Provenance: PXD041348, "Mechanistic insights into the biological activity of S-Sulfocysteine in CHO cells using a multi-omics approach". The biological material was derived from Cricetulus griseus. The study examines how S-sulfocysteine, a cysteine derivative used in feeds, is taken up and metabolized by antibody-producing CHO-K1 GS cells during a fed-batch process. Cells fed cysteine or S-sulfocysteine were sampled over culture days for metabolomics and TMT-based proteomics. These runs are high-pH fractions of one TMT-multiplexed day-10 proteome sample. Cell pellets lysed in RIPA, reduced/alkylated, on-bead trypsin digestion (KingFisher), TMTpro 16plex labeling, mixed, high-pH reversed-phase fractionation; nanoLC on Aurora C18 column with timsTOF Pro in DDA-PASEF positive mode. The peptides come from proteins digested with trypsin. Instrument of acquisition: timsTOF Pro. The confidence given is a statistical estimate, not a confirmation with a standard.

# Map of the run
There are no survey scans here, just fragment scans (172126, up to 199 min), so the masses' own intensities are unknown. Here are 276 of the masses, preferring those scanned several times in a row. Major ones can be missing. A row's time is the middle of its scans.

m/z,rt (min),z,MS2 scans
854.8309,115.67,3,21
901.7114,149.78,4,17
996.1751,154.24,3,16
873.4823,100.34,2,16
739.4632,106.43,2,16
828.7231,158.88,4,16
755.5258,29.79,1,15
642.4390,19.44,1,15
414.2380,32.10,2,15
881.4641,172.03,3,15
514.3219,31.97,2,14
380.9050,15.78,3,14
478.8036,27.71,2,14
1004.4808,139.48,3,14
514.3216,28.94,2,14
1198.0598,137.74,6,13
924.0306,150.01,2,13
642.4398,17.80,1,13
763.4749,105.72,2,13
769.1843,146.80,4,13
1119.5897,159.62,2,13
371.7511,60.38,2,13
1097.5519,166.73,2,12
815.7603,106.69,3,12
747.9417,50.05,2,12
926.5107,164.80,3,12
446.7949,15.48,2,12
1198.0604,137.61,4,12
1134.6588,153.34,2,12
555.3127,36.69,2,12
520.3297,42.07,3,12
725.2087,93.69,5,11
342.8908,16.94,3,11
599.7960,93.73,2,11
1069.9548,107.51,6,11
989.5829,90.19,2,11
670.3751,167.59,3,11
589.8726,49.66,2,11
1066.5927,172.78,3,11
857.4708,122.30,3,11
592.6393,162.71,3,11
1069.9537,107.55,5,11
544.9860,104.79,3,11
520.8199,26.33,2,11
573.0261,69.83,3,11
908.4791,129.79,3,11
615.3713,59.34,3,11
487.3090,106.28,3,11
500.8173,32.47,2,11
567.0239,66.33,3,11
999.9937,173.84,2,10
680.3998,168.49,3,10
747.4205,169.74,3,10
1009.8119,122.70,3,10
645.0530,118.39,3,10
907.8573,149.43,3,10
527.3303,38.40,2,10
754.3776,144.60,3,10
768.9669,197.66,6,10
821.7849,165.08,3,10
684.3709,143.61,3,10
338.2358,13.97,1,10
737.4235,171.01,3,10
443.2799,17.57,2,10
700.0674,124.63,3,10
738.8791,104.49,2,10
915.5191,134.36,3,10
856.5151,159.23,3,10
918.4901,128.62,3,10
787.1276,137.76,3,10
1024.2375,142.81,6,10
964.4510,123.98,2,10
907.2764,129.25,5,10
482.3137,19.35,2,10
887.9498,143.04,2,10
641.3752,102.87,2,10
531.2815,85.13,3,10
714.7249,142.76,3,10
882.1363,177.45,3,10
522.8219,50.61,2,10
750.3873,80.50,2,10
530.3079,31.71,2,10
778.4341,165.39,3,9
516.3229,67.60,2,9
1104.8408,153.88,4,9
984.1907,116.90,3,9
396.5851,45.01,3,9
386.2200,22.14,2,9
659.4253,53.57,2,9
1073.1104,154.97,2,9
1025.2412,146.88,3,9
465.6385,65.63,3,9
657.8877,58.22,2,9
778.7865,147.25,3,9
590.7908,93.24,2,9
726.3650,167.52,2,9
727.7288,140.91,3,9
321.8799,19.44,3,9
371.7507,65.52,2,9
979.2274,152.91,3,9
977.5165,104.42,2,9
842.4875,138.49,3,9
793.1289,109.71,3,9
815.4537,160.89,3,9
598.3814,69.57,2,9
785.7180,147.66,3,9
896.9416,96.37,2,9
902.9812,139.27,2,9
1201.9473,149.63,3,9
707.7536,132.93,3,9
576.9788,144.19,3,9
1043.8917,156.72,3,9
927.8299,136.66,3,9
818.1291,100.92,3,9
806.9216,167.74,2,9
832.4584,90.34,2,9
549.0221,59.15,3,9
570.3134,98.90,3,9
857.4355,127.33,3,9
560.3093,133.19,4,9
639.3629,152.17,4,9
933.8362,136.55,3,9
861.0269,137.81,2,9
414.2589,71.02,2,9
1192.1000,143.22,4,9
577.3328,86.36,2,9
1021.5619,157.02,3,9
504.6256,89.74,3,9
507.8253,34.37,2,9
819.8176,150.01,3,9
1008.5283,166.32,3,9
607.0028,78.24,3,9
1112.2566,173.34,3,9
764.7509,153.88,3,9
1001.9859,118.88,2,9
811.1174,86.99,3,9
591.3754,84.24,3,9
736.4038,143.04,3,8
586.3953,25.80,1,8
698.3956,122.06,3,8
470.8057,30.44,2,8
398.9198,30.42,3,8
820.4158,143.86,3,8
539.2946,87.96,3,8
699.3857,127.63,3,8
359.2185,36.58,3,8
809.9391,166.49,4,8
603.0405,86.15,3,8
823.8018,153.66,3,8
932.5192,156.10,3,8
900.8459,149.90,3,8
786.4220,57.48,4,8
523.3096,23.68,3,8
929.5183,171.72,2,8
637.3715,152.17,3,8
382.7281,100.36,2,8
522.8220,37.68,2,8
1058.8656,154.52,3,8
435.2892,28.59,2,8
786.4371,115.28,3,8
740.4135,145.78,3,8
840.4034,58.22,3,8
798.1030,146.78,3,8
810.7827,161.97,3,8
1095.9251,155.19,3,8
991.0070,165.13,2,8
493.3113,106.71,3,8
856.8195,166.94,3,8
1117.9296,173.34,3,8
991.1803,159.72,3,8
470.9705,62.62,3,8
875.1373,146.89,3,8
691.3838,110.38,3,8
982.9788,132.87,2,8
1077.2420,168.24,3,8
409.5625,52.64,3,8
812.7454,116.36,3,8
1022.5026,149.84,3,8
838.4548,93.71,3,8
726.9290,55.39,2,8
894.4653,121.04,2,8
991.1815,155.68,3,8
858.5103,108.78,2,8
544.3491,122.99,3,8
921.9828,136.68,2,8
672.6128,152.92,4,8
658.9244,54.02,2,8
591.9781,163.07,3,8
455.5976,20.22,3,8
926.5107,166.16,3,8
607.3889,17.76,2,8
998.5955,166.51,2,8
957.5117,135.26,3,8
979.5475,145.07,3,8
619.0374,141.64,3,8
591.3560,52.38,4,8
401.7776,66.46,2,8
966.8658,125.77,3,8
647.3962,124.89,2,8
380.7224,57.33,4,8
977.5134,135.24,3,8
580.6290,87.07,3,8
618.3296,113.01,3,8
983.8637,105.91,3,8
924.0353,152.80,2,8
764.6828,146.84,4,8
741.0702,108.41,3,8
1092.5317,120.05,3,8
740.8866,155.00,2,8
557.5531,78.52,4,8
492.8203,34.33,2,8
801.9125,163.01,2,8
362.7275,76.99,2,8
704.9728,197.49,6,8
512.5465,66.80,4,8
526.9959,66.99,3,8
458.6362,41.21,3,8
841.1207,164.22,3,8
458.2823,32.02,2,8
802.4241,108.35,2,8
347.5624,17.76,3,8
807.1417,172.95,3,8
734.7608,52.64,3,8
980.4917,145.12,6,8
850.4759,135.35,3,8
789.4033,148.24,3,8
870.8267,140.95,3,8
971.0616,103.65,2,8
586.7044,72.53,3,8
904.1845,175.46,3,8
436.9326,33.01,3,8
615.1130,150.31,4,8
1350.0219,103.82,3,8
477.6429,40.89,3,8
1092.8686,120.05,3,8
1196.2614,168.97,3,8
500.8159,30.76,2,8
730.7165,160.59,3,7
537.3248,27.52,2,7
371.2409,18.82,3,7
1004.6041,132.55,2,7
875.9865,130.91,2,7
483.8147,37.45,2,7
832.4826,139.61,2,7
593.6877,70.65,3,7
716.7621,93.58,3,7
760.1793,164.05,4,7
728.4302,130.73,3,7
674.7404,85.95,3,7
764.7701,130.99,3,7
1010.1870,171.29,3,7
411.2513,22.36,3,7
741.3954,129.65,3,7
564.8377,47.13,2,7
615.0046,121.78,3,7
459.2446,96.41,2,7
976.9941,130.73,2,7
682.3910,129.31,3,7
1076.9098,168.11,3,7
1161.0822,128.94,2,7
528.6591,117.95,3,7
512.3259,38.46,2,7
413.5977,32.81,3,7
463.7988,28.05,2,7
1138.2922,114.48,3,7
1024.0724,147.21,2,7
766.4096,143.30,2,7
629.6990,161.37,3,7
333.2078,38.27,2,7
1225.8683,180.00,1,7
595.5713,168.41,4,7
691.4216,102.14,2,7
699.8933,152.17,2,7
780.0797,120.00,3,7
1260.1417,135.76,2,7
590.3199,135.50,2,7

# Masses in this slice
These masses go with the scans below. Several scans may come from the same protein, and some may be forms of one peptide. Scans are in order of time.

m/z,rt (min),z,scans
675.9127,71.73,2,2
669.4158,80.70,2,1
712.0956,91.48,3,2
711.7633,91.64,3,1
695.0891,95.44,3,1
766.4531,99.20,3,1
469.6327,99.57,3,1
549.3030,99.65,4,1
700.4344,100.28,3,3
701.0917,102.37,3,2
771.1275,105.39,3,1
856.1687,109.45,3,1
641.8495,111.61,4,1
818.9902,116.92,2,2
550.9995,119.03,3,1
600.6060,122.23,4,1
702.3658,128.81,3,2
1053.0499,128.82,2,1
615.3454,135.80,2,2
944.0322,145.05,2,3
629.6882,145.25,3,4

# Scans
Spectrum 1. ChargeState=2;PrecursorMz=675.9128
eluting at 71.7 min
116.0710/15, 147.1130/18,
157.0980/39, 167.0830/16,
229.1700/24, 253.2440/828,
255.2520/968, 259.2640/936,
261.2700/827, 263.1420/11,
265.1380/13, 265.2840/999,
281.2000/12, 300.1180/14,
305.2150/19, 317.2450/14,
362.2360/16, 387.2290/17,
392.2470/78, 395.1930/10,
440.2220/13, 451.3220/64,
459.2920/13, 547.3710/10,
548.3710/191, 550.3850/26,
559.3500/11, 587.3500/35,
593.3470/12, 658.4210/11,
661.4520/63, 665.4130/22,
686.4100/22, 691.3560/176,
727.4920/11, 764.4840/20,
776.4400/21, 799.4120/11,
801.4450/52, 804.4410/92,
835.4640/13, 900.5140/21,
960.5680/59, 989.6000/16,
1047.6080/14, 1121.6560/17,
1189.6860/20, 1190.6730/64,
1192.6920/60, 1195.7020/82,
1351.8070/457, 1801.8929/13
What each peak is:
* 451.3220 = y1+ +K[TMTpro]
* 550.3850 = y2+ +V
* 665.4130 = y3+ +D
* 764.4840 = y4+ +V
* 989.6000 = y6+ +PQ
* 362.2360 = b1+ +[TMTpro]-G
* 459.2920 = b2+ +P
* 587.3500 = b3+ +Q
* 686.4100 = b4+ +V
* 801.4450 = b5+ +D
* 900.5140 = b6+ +V
* 559.3500 = a3+
* 658.4210 = a4+
* 305.2150 = cleaved tag
Peptide call: [TMTpro]-GPQVDVK[TMTpro] (confidence 90%)
From: Neuroblast differentiation-associated protein AHNAK isoform X20 (Ahnak, A0A9J7GVT0)

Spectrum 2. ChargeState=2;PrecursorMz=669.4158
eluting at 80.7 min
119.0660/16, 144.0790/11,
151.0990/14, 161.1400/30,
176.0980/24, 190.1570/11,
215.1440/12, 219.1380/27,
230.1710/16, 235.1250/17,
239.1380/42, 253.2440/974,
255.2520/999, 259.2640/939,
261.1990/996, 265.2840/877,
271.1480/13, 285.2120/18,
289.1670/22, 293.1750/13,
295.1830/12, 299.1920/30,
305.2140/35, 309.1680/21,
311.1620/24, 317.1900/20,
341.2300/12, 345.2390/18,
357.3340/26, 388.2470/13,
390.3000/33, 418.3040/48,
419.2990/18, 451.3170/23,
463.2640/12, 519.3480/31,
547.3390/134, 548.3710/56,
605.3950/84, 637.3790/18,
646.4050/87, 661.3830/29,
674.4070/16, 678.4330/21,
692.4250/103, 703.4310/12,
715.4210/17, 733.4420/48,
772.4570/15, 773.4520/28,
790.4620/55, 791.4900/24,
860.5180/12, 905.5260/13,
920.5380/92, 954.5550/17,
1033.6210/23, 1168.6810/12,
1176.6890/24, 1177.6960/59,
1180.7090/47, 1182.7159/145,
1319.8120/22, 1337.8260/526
What each peak is:
* 451.3170 = y1+ +K[TMTpro]
* 548.3710 = y2+ +P
* 605.3950 = y3+ +G
* 692.4250 = y4+ +S
* 791.4900 = y5+ +V
* 920.5380 = y6+ +E
* 418.3040 = b1+ +[TMTpro]-I
* 547.3390 = b2+ +E
* 646.4050 = b3+ +V
* 733.4420 = b4+ +S
* 790.4620 = b5+ +G
* 674.4070 = y4-H2O+
* 715.4210 = b4-H2O+
* 772.4570 = b5-H2O+
* 390.3000 = a1+
* 519.3480 = a2+
* 1337.8260 = precursor+
* 305.2140 = cleaved tag
Peptide call: [TMTpro]-IEVSGPK[TMTpro] (confidence 90%)
From: Neuroblast differentiation-associated protein AHNAK isoform X20 (Ahnak, A0A9J7GVT0)

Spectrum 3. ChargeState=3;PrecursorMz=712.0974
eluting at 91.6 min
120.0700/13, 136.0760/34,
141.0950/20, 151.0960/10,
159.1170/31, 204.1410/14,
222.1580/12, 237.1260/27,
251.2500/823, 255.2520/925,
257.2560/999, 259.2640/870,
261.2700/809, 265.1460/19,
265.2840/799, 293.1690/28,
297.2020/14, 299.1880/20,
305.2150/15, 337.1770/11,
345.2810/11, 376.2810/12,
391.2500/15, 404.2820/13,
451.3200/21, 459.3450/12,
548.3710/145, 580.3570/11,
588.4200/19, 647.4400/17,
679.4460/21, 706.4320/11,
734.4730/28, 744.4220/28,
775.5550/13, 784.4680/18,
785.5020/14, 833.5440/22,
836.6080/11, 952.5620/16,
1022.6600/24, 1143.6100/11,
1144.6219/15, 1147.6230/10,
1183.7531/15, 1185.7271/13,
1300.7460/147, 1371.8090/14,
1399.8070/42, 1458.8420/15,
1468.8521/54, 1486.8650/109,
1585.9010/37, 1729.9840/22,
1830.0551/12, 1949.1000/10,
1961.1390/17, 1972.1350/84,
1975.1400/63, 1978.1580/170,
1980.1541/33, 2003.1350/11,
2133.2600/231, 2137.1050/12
What each peak is:
* 451.3200 = y1+ +K[TMTpro]
* 548.3710 = y2+ +P
* 647.4400 = y3+ +V
* 734.4730 = y4+ +S
* 833.5440 = y5+ +V
* 1729.9840 = y10+
* 404.2820 = b1+ +[TMTpro]-V
* 1022.6600 = b4+ +K[TMTpro]GE
* 1185.7271 = b5+ +Y
* 1300.7460 = b6+ +D
* 1399.8070 = b7+ +V
* 1486.8650 = b8+ +S
* 1585.9010 = b9+ +V
* 1468.8521 = b8-H2O+
* 784.4680 = b9-H2O++
* 376.2810 = a1+
* 1371.8090 = a7+
* 1458.8420 = a8+
* 2133.2600 = precursor+
* 136.0760 = imm. Y
* 305.2150 = cleaved tag
Peptide call: [TMTpro]-VK[TMTpro]GEYDVSVPK[TMTpro] at M+1 (confidence 90%)
From: Neuroblast differentiation-associated protein AHNAK isoform X20 (Ahnak, A0A9J7GVT0)

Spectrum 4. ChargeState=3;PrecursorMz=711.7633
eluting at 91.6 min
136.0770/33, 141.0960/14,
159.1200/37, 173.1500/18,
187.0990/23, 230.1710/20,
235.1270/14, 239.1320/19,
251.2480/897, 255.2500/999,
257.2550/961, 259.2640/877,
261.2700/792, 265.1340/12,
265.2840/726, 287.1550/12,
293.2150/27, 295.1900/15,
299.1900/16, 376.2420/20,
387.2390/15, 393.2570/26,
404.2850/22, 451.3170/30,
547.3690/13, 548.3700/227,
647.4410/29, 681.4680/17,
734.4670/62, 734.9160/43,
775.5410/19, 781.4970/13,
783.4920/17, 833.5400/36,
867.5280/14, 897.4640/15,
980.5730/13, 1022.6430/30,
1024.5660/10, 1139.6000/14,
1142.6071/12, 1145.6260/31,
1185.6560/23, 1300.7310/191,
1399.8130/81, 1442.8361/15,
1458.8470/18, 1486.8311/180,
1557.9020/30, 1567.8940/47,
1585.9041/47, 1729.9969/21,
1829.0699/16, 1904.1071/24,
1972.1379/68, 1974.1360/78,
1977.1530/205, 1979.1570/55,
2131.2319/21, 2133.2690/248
What each peak is:
* 451.3170 = y1+ +K[TMTpro]
* 548.3700 = y2+ +P
* 647.4410 = y3+ +V
* 734.4670 = y4+ +S
* 833.5400 = y5+ +V
* 1729.9969 = y10+
* 404.2850 = b1+ +[TMTpro]-V
* 1022.6430 = b4+ +K[TMTpro]GE
* 1300.7310 = b6+ +YD
* 1399.8130 = b7+ +V
* 1486.8311 = b8+ +S
* 1585.9041 = b9+ +V
* 734.9160 = b8-H2O++
* 1567.8940 = b9-H2O+
* 1458.8470 = a8+
* 1557.9020 = a9+
* 2133.2690 = precursor+
* 136.0770 = imm. Y
Peptide call: [TMTpro]-VK[TMTpro]GEYDVSVPK[TMTpro] (confidence 90%)
From: Neuroblast differentiation-associated protein AHNAK isoform X20 (Ahnak, A0A9J7GVT0)

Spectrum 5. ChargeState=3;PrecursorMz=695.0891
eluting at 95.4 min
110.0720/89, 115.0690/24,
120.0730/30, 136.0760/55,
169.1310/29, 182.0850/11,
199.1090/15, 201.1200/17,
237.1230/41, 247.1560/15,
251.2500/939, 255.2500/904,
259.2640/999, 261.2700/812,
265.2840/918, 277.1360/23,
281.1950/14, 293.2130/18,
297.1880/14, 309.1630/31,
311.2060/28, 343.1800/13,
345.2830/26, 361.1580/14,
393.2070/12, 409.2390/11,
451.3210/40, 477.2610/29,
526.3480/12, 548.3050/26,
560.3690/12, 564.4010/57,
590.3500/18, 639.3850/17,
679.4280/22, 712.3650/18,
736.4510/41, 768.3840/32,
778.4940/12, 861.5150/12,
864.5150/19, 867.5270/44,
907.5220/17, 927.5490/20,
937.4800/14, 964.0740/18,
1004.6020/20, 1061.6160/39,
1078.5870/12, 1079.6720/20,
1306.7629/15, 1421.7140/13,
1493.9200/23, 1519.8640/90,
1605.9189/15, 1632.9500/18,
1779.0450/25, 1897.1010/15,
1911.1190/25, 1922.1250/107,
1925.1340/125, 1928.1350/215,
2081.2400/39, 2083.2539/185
What each peak is:
* 451.3210 = y1+ +K[TMTpro]
* 564.4010 = y2+ +I
* 679.4280 = y3+ +D
* 778.4940 = y4+ +V
* 1004.6020 = y6+ +PE
* 1061.6160 = y7+ +G
* 1493.9200 = y8+ +K[TMTpro]
* 861.5150 = y10++ +DL
* 477.2610 = b2+ +[TMTpro]-GD
* 590.3500 = b3+ +L
* 1079.6720 = b5+ +K[TMTpro]G
* 1519.8640 = b9+
* 1632.9500 = b10+ +I
* 2083.2539 = precursor+
Peptide call: [TMTpro]-GDLK[TMTpro]GPEVDIK[TMTpro] (confidence 90%)
From: Neuroblast differentiation-associated protein AHNAK isoform X20 (Ahnak, A0A9J7GVT0)

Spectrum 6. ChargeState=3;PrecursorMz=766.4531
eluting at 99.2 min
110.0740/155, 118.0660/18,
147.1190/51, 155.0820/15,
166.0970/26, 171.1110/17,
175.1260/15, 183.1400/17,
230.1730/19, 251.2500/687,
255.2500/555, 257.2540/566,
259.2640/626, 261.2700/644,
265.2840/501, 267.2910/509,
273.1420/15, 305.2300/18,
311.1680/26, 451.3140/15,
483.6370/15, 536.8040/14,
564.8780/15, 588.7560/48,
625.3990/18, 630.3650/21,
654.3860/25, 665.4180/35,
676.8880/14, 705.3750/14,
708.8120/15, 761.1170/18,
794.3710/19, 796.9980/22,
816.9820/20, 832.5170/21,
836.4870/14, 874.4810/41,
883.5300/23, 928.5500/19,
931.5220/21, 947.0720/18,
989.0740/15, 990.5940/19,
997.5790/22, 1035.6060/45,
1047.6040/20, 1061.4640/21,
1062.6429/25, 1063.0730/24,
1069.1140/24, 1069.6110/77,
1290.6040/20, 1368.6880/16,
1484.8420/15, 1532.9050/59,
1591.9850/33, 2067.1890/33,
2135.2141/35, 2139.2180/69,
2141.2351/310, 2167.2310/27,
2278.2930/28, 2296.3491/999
What each peak is:
* 451.3140 = y1+ +K[TMTpro]
* 665.4180 = y3+ +DV
* 990.5940 = y6+ +PEV
* 1047.6040 = y7+ +G
* 796.9980 = y9++ +LK[TMTpro]
* 705.3750 = b4+
* 654.3860 = b7++ +LK[TMTpro]G
* 816.9820 = b10++ +PEV
* 874.4810 = b11++ +D
Peptide call: [TMTpro]-VEGDLK[TMTpro]GPEVDVK[TMTpro] (confidence 90%)
From: Neuroblast differentiation-associated protein AHNAK isoform X20 (Ahnak, A0A9J7GVT0)

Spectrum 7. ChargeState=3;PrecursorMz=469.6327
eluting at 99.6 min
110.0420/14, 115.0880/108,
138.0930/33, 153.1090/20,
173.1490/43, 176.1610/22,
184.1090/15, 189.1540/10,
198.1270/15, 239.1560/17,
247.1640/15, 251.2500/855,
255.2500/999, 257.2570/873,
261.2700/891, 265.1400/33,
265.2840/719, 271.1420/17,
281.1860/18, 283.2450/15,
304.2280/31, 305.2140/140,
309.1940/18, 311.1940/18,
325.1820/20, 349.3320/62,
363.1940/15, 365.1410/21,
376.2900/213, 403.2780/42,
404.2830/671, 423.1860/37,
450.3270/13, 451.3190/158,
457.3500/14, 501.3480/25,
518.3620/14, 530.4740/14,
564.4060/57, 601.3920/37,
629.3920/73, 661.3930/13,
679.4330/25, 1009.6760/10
What each peak is:
* 451.3190 = y1+ +K[TMTpro]
* 564.4060 = y2+ +I
* 679.4330 = y3+ +D
* 404.2830 = b1+ +[TMTpro]-V
* 629.3920 = b3+ +PQ
* 376.2900 = a1+
* 601.3920 = a3+
* 305.2140 = cleaved tag
Peptide call: [TMTpro]-VPQVDIK[TMTpro] (confidence 95%)
From: Neuroblast differentiation-associated protein AHNAK isoform X20 (Ahnak, A0A9J7GVT0)

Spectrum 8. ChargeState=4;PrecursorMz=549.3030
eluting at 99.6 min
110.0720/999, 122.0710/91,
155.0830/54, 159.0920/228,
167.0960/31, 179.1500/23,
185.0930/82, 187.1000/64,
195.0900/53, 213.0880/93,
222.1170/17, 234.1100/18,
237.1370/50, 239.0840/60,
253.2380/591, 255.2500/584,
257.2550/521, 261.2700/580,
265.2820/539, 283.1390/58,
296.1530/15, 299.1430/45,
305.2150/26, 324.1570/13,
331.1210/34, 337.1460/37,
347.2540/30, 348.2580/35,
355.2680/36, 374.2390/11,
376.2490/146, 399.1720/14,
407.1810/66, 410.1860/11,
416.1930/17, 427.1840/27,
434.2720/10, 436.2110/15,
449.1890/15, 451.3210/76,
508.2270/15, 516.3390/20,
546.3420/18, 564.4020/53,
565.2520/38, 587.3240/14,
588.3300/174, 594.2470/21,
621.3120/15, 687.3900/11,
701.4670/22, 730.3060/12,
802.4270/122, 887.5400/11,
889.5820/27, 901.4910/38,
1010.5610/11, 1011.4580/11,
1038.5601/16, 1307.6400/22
What each peak is:
* 451.3210 = y1+ +K[TMTpro]
* 564.4020 = y2+ +L
* 701.4670 = y3+ +H
* 887.5400 = y4+ +W
* 376.2490 = b1+ +[TMTpro]-A
* 588.3300 = b3+ +PD
* 687.3900 = b4+ +V
* 802.4270 = b5+ +D
* 901.4910 = b6+ +V
* 1038.5601 = b7+ +H
* 1307.6400 = b10+ +GPD
* 348.2580 = a1+
* 1010.5610 = a7+
* 427.1840 = internal-PDVD
* 110.0720 = imm. H
* 159.0920 = imm. W
* 305.2150 = cleaved tag
Peptide call: [TMTpro]-APDVDVHGPDWHLK[TMTpro] (confidence 99%)
From: Neuroblast differentiation-associated protein AHNAK isoform X20 (Ahnak, A0A9J7GVT0)

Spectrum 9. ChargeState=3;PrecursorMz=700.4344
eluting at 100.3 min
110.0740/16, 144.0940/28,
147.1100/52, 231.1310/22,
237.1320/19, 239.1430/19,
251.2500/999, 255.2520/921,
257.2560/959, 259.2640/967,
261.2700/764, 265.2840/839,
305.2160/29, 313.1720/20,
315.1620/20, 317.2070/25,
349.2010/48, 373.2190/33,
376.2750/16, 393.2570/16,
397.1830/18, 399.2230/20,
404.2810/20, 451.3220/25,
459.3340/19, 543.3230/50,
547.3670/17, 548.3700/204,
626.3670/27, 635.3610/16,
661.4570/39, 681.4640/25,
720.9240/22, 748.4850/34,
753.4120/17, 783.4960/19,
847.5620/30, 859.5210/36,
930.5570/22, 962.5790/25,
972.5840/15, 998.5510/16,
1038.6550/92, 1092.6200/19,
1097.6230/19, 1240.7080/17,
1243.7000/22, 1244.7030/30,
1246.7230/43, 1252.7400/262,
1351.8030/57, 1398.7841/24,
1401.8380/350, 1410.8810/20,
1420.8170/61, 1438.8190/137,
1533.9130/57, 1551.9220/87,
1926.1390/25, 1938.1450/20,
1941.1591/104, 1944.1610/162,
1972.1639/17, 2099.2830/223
What each peak is:
* 451.3220 = y1+ +K[TMTpro]
* 548.3700 = y2+ +P
* 661.4570 = y3+ +L
* 748.4850 = y4+ +S
* 847.5620 = y5+ +V
* 962.5790 = y6+ +D
* 404.2810 = b1+ +[TMTpro]-V
* 1038.6550 = b4+ +K[TMTpro]SD
* 1252.7400 = b6+ +VD
* 1351.8030 = b7+ +V
* 1438.8190 = b8+ +S
* 1551.9220 = b9+ +L
* 1420.8170 = b8-H2O+
* 1533.9130 = b9-H2O+
* 2099.2830 = precursor+
* 305.2160 = cleaved tag
Peptide call: [TMTpro]-VK[TMTpro]SDVDVSLPK[TMTpro] (confidence 90%)
From: Neuroblast differentiation-associated protein AHNAK isoform X20 (Ahnak, A0A9J7GVT0)

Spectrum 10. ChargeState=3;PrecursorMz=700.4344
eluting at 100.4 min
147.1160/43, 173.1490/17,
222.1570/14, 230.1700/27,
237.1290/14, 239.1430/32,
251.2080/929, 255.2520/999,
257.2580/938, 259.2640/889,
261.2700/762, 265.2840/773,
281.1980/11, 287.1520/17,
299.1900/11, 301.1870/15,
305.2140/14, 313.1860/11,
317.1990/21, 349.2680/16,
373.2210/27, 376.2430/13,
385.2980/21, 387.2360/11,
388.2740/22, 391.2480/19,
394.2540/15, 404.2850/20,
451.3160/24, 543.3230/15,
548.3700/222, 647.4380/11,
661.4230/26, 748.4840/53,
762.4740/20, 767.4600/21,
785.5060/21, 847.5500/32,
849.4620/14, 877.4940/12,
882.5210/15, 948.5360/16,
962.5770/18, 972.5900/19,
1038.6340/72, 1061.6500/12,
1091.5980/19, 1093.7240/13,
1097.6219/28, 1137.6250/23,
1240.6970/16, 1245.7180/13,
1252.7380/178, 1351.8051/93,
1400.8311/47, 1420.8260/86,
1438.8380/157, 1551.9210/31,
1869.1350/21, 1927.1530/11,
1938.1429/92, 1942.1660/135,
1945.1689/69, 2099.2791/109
Same precursor as scan 9 and at about the same time. Recurring here: scan 9's b7+, b8+, b9+, y1+, y2+, y4+, y5+ and y6+.
What each peak is:
* 451.3160 = y1+ +K[TMTpro]
* 548.3700 = y2+ +P
* 748.4840 = y4+ +SL
* 847.5500 = y5+ +V
* 962.5770 = y6+ +D
* 1061.6500 = y7+ +V
* 404.2850 = b1+ +[TMTpro]-V
* 1038.6340 = b4+ +K[TMTpro]SD
* 1252.7380 = b6+ +VD
* 1351.8051 = b7+ +V
* 1438.8380 = b8+ +S
* 1551.9210 = b9+ +L
* 1245.7180 = y9-H2O+
* 1420.8260 = b8-H2O+
* 767.4600 = b9-H2O++
* 2099.2791 = precursor+
* 305.2140 = cleaved tag
Peptide call: [TMTpro]-VK[TMTpro]SDVDVSLPK[TMTpro] (confidence 90%)
From: Neuroblast differentiation-associated protein AHNAK isoform X20 (Ahnak, A0A9J7GVT0)

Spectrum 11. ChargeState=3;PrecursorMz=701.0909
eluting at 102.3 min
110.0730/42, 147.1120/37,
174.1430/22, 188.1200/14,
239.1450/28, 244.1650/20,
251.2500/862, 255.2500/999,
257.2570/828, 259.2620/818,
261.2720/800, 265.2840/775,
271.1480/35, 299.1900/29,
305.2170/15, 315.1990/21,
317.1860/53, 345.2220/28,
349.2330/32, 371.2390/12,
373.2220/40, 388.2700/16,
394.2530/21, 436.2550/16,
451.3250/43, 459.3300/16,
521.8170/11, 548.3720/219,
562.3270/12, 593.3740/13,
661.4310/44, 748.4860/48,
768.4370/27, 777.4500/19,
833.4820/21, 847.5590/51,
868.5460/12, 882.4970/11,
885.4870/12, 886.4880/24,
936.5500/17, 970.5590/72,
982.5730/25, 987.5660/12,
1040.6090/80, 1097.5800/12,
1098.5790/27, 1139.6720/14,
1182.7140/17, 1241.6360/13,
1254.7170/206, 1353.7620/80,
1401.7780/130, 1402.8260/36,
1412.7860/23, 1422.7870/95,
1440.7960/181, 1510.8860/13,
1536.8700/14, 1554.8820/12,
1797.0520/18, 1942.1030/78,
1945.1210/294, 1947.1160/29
What each peak is:
* 451.3250 = y1+ +K[TMTpro]
* 548.3720 = y2+ +P
* 748.4860 = y4+ +SL
* 847.5590 = y5+ +V
* 436.2550 = b1+ +[TMTpro]-M
* 868.5460 = b2+ +K[TMTpro]
* 1040.6090 = b4+ +GD
* 1139.6720 = b5+ +V
* 1254.7170 = b6+ +D
* 1353.7620 = b7+ +V
* 1440.7960 = b8+ +S
* 777.4500 = b9++ +L
* 1422.7870 = b8-H2O+
* 1536.8700 = b9-NH3+
* 768.4370 = b9-H2O++
* 305.2170 = cleaved tag
Peptide call: [TMTpro]-MK[TMTpro]GDVDVSLPK[TMTpro] (confidence 90%)
From: Neuroblast differentiation-associated protein AHNAK isoform X20 (Ahnak, A0A9J7GVT0)

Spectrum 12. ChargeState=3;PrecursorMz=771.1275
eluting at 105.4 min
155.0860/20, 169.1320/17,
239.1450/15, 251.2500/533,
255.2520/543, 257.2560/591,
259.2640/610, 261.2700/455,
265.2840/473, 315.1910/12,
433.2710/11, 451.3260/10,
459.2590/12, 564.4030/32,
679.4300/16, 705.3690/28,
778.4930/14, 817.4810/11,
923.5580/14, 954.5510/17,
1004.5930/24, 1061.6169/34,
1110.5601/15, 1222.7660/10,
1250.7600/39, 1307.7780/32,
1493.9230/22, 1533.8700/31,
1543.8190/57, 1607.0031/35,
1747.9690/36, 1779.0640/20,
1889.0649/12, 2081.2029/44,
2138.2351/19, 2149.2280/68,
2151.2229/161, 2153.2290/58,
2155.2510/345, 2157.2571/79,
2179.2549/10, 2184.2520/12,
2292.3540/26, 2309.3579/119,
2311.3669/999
Against scan 5, this peptide measures about 228.12 Da heavier. Shared peaks include scan 5's y1+, y2+, y3+, y4+, y6+, y7+ and y8+. Shifted by that mass: scan 5's b2+ to 705.3690 (b4+ here), b5+ to 1307.7780 (b7+ here), b9+ to 1747.9690 (b11+ here).
What each peak is:
* 451.3260 = y1+ +K[TMTpro]
* 564.4030 = y2+ +I
* 679.4300 = y3+ +D
* 778.4930 = y4+ +V
* 1004.5930 = y6+ +PE
* 1061.6169 = y7+ +G
* 1493.9230 = y8+ +K[TMTpro]
* 1607.0031 = y9+ +L
* 1779.0640 = y11+ +GD
* 954.5510 = y12++ +E
* 705.3690 = b4+
* 1250.7600 = b6+ +LK[TMTpro]
* 1307.7780 = b7+ +G
* 1533.8700 = b9+ +PE
* 1747.9690 = b11+ +VD
* 1222.7660 = a6+
* 2311.3669 = precursor+
Peptide call: [TMTpro]-VEGDLK[TMTpro]GPEVDIK[TMTpro] (confidence 90%)
From: Neuroblast differentiation-associated protein AHNAK isoform X20 (Ahnak, A0A9J7GVT0)

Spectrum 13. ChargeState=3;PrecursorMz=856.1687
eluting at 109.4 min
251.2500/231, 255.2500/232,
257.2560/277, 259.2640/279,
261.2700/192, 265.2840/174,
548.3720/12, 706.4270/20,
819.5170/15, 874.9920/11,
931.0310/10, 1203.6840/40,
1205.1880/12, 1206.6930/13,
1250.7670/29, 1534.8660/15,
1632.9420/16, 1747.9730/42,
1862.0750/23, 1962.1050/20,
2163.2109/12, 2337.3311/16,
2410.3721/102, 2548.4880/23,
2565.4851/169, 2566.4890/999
What each peak is:
* 548.3720 = y2+ +PK[TMTpro]
* 819.5170 = y5+ +ITG
* 2163.2109 = y15+
* 1250.7670 = b6+
* 1632.9420 = b10+
* 1747.9730 = b11+ +D
* 931.0310 = b12++ +I
* 1962.1050 = b13+ +T
* 2566.4890 = precursor+
Peptide call: [TMTpro]-VEGDLK[TMTpro]GPEVDITGPK[TMTpro] (confidence 90%)
From: Neuroblast differentiation-associated protein AHNAK isoform X20 (Ahnak, A0A9J7GVT0)

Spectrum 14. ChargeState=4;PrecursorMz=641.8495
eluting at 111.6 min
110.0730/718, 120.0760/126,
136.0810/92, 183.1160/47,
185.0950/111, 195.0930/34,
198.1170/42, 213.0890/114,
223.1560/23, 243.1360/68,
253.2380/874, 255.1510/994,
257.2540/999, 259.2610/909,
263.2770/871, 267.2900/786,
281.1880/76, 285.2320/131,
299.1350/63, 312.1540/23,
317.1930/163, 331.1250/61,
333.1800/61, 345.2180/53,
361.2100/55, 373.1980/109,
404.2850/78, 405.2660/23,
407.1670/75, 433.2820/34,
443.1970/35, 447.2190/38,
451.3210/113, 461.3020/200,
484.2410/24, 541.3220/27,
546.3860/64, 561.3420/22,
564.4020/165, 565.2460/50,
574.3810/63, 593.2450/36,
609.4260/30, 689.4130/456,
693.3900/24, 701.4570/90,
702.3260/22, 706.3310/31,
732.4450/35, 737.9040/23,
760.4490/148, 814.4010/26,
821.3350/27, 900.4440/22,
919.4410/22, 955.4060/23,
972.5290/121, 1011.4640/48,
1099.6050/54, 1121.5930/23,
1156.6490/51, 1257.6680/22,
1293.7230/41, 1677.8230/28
What each peak is:
* 451.3210 = y1+ +K[TMTpro]
* 564.4020 = y2+ +L
* 701.4570 = y3+ +H
* 1099.6050 = y6+ +PDW
* 1156.6490 = y7+ +G
* 1293.7230 = y8+ +H
* 404.2850 = b1+ +[TMTpro]-V
* 461.3020 = b2+ +G
* 574.3810 = b3+ +I
* 689.4130 = b4+ +D
* 760.4490 = b5+ +A
* 972.5290 = b7+ +PD
* 1677.8230 = b14+
* 546.3860 = a3+
* 312.1540 = internal-PDV
* 407.1670 = internal-HGPD
* 110.0730 = imm. H
Peptide call: [TMTpro]-VGIDAPDVEAHGPDWHLK[TMTpro] (confidence 99%)
From: Neuroblast differentiation-associated protein AHNAK isoform X20 (Ahnak, A0A9J7GVT0)

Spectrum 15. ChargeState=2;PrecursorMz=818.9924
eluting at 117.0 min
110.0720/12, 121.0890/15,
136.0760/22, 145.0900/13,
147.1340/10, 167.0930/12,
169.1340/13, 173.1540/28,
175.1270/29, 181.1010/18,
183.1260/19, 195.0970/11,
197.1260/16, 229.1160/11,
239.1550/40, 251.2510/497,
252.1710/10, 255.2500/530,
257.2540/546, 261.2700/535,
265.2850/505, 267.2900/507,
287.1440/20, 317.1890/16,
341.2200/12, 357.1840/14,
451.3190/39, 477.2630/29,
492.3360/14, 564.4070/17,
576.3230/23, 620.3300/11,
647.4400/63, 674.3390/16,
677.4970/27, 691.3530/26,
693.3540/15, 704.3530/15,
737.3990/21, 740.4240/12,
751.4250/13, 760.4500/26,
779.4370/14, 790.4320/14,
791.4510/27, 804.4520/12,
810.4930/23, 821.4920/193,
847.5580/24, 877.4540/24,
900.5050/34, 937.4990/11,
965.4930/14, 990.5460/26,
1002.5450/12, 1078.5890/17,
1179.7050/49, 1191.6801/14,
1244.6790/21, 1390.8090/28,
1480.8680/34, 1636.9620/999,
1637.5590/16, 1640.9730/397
What each peak is:
* 647.4400 = y3+ +PK[TMTpro]V
* 847.5580 = y5+ +SL
* 477.2630 = b2+ +[TMTpro]-GD
* 576.3230 = b3+ +V
* 691.3530 = b4+ +D
* 790.4320 = b5+ +V
* 877.4540 = b6+ +S
* 990.5460 = b7+ +L
* 760.4500 = b9++ +PK[TMTpro]
* 810.4930 = precursor-NH3++
Peptide call: [TMTpro]-GDVDVSLPK[TMTpro]V (confidence 80%) or something unlisted (confidence 20%)
From: Neuroblast differentiation-associated protein AHNAK isoform X20 (Ahnak, A0A9J7GVT0), if the peptide is right

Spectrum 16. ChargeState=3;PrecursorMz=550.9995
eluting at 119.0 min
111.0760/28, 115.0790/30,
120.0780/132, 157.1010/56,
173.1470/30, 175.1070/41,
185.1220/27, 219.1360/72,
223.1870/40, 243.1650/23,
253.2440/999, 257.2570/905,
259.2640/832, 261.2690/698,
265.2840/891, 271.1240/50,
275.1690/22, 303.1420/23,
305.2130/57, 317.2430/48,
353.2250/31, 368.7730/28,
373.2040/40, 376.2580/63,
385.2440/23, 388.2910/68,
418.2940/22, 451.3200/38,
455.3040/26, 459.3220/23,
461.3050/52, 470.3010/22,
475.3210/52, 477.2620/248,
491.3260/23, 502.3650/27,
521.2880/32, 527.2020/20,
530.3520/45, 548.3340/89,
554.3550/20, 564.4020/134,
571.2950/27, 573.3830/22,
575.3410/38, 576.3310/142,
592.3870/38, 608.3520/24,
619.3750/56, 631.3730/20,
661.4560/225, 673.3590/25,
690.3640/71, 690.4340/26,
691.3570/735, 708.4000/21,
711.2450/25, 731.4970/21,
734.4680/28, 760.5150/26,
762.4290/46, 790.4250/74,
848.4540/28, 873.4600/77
What each peak is:
* 564.4020 = y2+ +K[TMTpro]I
* 661.4560 = y3+ +P
* 477.2620 = b2+ +[TMTpro]-GD
* 576.3310 = b3+ +V
* 691.3570 = b4+ +D
* 790.4250 = b5+ +V
* 873.4600 = b6-H2O+
* 548.3340 = a3+
* 762.4290 = a5+
* 305.2130 = cleaved tag
Peptide call: [TMTpro]-GDVDVTVPK[TMTpro]I (confidence 50%) or [TMTpro]-GDVDVTVPK[TMTpro]L (confidence 50%)
From: Neuroblast differentiation-associated protein AHNAK isoform X20 (Ahnak, A0A9J7GVT0)

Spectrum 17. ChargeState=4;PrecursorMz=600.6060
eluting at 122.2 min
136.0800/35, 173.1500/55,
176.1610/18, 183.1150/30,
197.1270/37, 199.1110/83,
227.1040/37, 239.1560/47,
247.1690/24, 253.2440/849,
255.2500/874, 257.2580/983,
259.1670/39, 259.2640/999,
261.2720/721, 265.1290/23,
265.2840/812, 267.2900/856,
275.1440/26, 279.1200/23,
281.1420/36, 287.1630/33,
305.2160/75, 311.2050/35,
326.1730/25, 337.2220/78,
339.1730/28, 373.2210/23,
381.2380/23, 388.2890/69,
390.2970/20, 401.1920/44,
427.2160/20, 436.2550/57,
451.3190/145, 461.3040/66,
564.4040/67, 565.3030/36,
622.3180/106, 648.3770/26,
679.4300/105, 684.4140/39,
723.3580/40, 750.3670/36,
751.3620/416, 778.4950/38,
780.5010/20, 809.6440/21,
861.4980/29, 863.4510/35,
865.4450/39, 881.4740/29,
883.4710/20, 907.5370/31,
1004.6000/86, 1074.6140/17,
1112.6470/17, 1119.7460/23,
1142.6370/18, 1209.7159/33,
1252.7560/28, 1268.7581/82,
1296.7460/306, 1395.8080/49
What each peak is:
* 451.3190 = y1+ +K[TMTpro]
* 564.4040 = y2+ +I
* 679.4300 = y3+ +D
* 778.4950 = y4+ +V
* 907.5370 = y5+ +E
* 1004.6000 = y6+ +P
* 436.2550 = b1+ +[TMTpro]-M
* 565.3030 = b2+ +E
* 622.3180 = b3+ +G
* 751.3620 = b4+ +E
* 1296.7460 = b6+ +IK[TMTpro]
* 1395.8080 = b7+ +V
* 381.2380 = y4-NH3++
* 1268.7581 = a6+
* 305.2160 = cleaved tag
Peptide call: [TMTpro]-MEGEIK[TMTpro]VPEVDIK[TMTpro] (confidence 99%)
From: Neuroblast differentiation-associated protein AHNAK isoform X20 (Ahnak, A0A9J7GVT0)

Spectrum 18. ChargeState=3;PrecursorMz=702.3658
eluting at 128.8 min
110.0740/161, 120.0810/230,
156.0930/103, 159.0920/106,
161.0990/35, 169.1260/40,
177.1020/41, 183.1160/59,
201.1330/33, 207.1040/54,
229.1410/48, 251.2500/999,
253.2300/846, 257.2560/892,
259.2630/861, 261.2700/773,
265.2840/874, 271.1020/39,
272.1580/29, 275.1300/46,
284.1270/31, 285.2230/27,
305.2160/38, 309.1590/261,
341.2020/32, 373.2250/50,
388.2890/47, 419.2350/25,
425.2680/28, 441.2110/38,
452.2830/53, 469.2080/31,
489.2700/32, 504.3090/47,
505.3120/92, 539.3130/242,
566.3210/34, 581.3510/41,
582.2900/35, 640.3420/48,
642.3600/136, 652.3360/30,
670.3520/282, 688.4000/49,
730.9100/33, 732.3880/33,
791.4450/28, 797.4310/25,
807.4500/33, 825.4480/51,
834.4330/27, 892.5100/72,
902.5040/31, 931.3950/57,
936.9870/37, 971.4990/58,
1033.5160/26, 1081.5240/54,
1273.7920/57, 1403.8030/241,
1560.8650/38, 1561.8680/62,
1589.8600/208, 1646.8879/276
What each peak is:
* 452.2830 = b1+ +[TMTpro]-F
* 539.3130 = b2+ +S
* 670.3520 = b3+ +M
* 971.4990 = b6+ +PGF
* 1403.8030 = b7+ +K[TMTpro]
* 730.9100 = b8++ +G
* 1589.8600 = b9+ +E
* 1646.8879 = b10+ +G
* 936.9870 = b12++ +PE
* 652.3360 = b3-H2O+
* 642.3600 = a3+
* 1561.8680 = a9+
* 120.0810 = imm. F
* 305.2160 = cleaved tag
Peptide call: [TMTpro]-FSMPGFK[TMTpro]GEGPEVD (confidence 99%)
From: Neuroblast differentiation-associated protein AHNAK isoform X20 (Ahnak, A0A9J7GVT0)

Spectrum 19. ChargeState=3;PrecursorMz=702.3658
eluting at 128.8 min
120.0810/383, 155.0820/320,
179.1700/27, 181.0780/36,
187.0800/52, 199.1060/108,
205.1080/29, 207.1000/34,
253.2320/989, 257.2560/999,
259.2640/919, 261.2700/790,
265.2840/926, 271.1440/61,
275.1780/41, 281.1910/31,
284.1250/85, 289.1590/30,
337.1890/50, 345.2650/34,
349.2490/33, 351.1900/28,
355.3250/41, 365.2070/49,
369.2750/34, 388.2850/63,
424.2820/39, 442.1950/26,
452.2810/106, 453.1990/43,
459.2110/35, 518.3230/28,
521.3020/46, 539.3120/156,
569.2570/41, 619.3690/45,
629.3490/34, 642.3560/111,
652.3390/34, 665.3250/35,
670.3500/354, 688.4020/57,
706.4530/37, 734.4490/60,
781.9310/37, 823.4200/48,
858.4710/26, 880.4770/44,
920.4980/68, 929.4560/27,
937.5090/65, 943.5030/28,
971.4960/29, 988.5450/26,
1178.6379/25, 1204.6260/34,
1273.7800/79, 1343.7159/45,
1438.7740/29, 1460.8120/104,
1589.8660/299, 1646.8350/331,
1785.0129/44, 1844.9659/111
The same precursor as scan 18 and at about the same time. The peaks in common include that scan's b1+, b2+, b3+, b6+ and b9+.
What each peak is:
* 459.2110 = y4+
* 452.2810 = b1+ +[TMTpro]-F
* 539.3120 = b2+ +S
* 670.3500 = b3+ +M
* 971.4960 = b6+ +PGF
* 1460.8120 = b8+ +K[TMTpro]G
* 1589.8660 = b9+ +E
* 521.3020 = b2-H2O+
* 652.3390 = b3-H2O+
* 424.2820 = a1+
* 642.3560 = a3+
* 943.5030 = a6+
* 120.0810 = imm. F
Peptide call: [TMTpro]-FSMPGFK[TMTpro]GEGPEVD (confidence 99%)
From: Neuroblast differentiation-associated protein AHNAK isoform X20 (Ahnak, A0A9J7GVT0)

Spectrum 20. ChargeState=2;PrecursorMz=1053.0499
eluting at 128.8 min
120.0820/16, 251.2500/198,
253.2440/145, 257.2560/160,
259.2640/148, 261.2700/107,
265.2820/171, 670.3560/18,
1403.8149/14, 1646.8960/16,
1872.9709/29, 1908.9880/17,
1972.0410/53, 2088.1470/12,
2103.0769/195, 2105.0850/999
Same neutral mass as scan 18, at another charge and at about the same time. Shared peaks include that scan's b3+, b7+ and b10+.
What each peak is:
* 670.3560 = b3+ +[TMTpro]-FSM
* 1403.8149 = b7+
* 1646.8960 = b10+ +GEG
* 1872.9709 = b12+ +PE
* 1972.0410 = b13+ +V
* 2105.0850 = precursor+
* 120.0820 = imm. F
Peptide call: [TMTpro]-FSMPGFK[TMTpro]GEGPEVD (confidence 90%)
From: Neuroblast differentiation-associated protein AHNAK isoform X20 (Ahnak, A0A9J7GVT0)

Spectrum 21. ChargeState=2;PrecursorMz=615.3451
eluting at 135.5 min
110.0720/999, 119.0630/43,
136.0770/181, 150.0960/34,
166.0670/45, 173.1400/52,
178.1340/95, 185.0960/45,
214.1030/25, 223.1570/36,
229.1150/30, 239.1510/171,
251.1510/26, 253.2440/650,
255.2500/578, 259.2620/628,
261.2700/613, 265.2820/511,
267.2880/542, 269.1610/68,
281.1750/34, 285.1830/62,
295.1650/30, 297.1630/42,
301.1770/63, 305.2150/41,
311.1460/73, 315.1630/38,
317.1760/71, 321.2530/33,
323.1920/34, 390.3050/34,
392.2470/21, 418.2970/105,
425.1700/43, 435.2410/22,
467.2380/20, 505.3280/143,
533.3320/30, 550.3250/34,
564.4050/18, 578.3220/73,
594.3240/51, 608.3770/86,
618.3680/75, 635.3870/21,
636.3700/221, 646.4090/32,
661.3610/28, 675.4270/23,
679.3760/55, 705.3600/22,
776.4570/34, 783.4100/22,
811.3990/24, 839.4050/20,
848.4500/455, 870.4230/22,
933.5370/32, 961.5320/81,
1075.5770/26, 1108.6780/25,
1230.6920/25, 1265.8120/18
What each peak is:
* 269.1610 = y2+ +HL
* 594.3240 = y5+ +PDL
* 418.2970 = b1+ +[TMTpro]-I
* 505.3280 = b2+ +S
* 636.3700 = b3+ +M
* 848.4500 = b5+ +PD
* 961.5320 = b6+ +L
* 251.1510 = y2-H2O+
* 390.3050 = a1+
* 608.3770 = a3+
* 933.5370 = a6+
* 110.0720 = imm. H
* 305.2150 = cleaved tag
Peptide call: [TMTpro]-ISMPDLHL (confidence 95%)
From: Neuroblast differentiation-associated protein AHNAK isoform X20 (Ahnak, A0A9J7GVT0)

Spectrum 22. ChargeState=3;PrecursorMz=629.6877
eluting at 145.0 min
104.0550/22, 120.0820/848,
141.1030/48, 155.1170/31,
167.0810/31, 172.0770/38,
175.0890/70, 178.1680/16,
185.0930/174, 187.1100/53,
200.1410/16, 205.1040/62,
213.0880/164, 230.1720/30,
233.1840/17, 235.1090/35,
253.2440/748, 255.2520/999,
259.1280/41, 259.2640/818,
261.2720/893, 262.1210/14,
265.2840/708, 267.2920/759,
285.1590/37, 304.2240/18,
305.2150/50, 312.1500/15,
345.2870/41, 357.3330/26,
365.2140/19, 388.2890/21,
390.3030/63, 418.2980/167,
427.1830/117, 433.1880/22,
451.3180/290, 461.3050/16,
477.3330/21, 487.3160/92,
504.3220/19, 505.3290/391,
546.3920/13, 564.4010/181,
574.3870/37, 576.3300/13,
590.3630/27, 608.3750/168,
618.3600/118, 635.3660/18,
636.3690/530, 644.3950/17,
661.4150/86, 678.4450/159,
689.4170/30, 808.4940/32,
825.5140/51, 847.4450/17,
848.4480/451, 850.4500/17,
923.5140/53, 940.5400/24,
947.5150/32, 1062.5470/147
What each peak is:
* 451.3180 = y1+ +K[TMTpro]
* 564.4010 = y2+ +L
* 678.4450 = y3+ +N
* 825.5140 = y4+ +F
* 940.5400 = y5+ +D
* 418.2980 = b1+ +[TMTpro]-I
* 505.3290 = b2+ +S
* 636.3690 = b3+ +M
* 848.4480 = b5+ +PD
* 947.5150 = b6+ +V
* 1062.5470 = b7+ +D
* 546.3920 = y2-H2O+
* 661.4150 = y3-NH3+
* 808.4940 = y4-NH3+
* 923.5140 = y5-NH3+
* 487.3160 = b2-H2O+
* 618.3600 = b3-H2O+
* 390.3030 = a1+
* 477.3330 = a2+
* 608.3750 = a3+
* 427.1830 = internal-PDVD
* 120.0820 = imm. F
* 305.2150 = cleaved tag
Peptide call: [TMTpro]-ISMPDVDFNLK[TMTpro] (confidence 99%)
From: Neuroblast differentiation-associated protein AHNAK isoform X20 (Ahnak, A0A9J7GVT0)

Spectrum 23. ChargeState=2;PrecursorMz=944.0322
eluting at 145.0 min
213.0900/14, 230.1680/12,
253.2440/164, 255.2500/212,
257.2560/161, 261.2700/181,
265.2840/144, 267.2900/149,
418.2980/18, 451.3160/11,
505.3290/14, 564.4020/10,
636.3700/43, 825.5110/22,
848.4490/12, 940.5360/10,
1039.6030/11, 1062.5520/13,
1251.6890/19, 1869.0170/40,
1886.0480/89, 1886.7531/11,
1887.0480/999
The same neutral mass as scan 22, in a different charge state and at about the same time. The peaks in common include that scan's b2+, b3+, b5+, b7+, y1+, y2+, y4+ and y5+.
What each peak is:
* 451.3160 = y1+ +K[TMTpro]
* 564.4020 = y2+ +L
* 825.5110 = y4+ +FN
* 940.5360 = y5+ +D
* 1039.6030 = y6+ +V
* 1251.6890 = y8+ +PD
* 418.2980 = b1+ +[TMTpro]-I
* 505.3290 = b2+ +S
* 636.3700 = b3+ +M
* 848.4490 = b5+ +PD
* 1062.5520 = b7+ +VD
* 1887.0480 = precursor+
Peptide call: [TMTpro]-ISMPDVDFNLK[TMTpro] (confidence 90%)
From: Neuroblast differentiation-associated protein AHNAK isoform X20 (Ahnak, A0A9J7GVT0)

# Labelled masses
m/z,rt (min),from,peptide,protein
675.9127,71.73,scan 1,[TMTpro]-GPQVDVK[TMTpro],Ahnak
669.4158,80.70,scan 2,[TMTpro]-IEVSGPK[TMTpro],Ahnak
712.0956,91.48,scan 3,[TMTpro]-VK[TMTpro]GEYDVSVPK[TMTpro] at M+1,Ahnak
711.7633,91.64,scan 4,[TMTpro]-VK[TMTpro]GEYDVSVPK[TMTpro],Ahnak
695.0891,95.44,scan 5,[TMTpro]-GDLK[TMTpro]GPEVDIK[TMTpro],Ahnak
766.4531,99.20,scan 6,[TMTpro]-VEGDLK[TMTpro]GPEVDVK[TMTpro],Ahnak
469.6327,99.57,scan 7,[TMTpro]-VPQVDIK[TMTpro],Ahnak
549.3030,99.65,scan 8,[TMTpro]-APDVDVHGPDWHLK[TMTpro],Ahnak
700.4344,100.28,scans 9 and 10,[TMTpro]-VK[TMTpro]SDVDVSLPK[TMTpro],Ahnak
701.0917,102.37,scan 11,[TMTpro]-MK[TMTpro]GDVDVSLPK[TMTpro],Ahnak
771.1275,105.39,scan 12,[TMTpro]-VEGDLK[TMTpro]GPEVDIK[TMTpro],Ahnak
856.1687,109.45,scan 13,[TMTpro]-VEGDLK[TMTpro]GPEVDITGPK[TMTpro],Ahnak
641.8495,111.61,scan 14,[TMTpro]-VGIDAPDVEAHGPDWHLK[TMTpro],Ahnak
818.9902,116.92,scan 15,[TMTpro]-GDVDVSLPK[TMTpro]V (uncertain),"Ahnak, if the peptide is right"
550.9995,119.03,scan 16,[TMTpro]-GDVDVTVPK[TMTpro]I (I or L uncertain),Ahnak
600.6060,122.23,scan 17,[TMTpro]-MEGEIK[TMTpro]VPEVDIK[TMTpro],Ahnak
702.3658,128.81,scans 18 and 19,[TMTpro]-FSMPGFK[TMTpro]GEGPEVD,Ahnak
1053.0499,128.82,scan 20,[TMTpro]-FSMPGFK[TMTpro]GEGPEVD,Ahnak
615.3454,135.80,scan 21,[TMTpro]-ISMPDLHL,Ahnak
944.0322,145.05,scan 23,[TMTpro]-ISMPDVDFNLK[TMTpro],Ahnak
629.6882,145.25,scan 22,[TMTpro]-ISMPDVDFNLK[TMTpro],Ahnak

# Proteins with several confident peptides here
- Scans 1, 2, 3, 4, 5, 6, 7, 8, 9, 10, 11, 12, 13, 14, 16, 17, 18, 19, 20, 21, 22 and 23: 17 peptides of Neuroblast differentiation-associated protein AHNAK isoform X20 (Ahnak, A0A9J7GVT0). These scans cover residues 1211-1220, 1226-1232, 1240-1253, 1262-1275, 1283-1289, 1323-1330, 1346-1358, 1490-1507, 1591-1601, 1717-1740, 1936-1942, 2241-2251, 2531-2546 and 2594-2617 of its 5551 residues. Scan 15 may belong here too.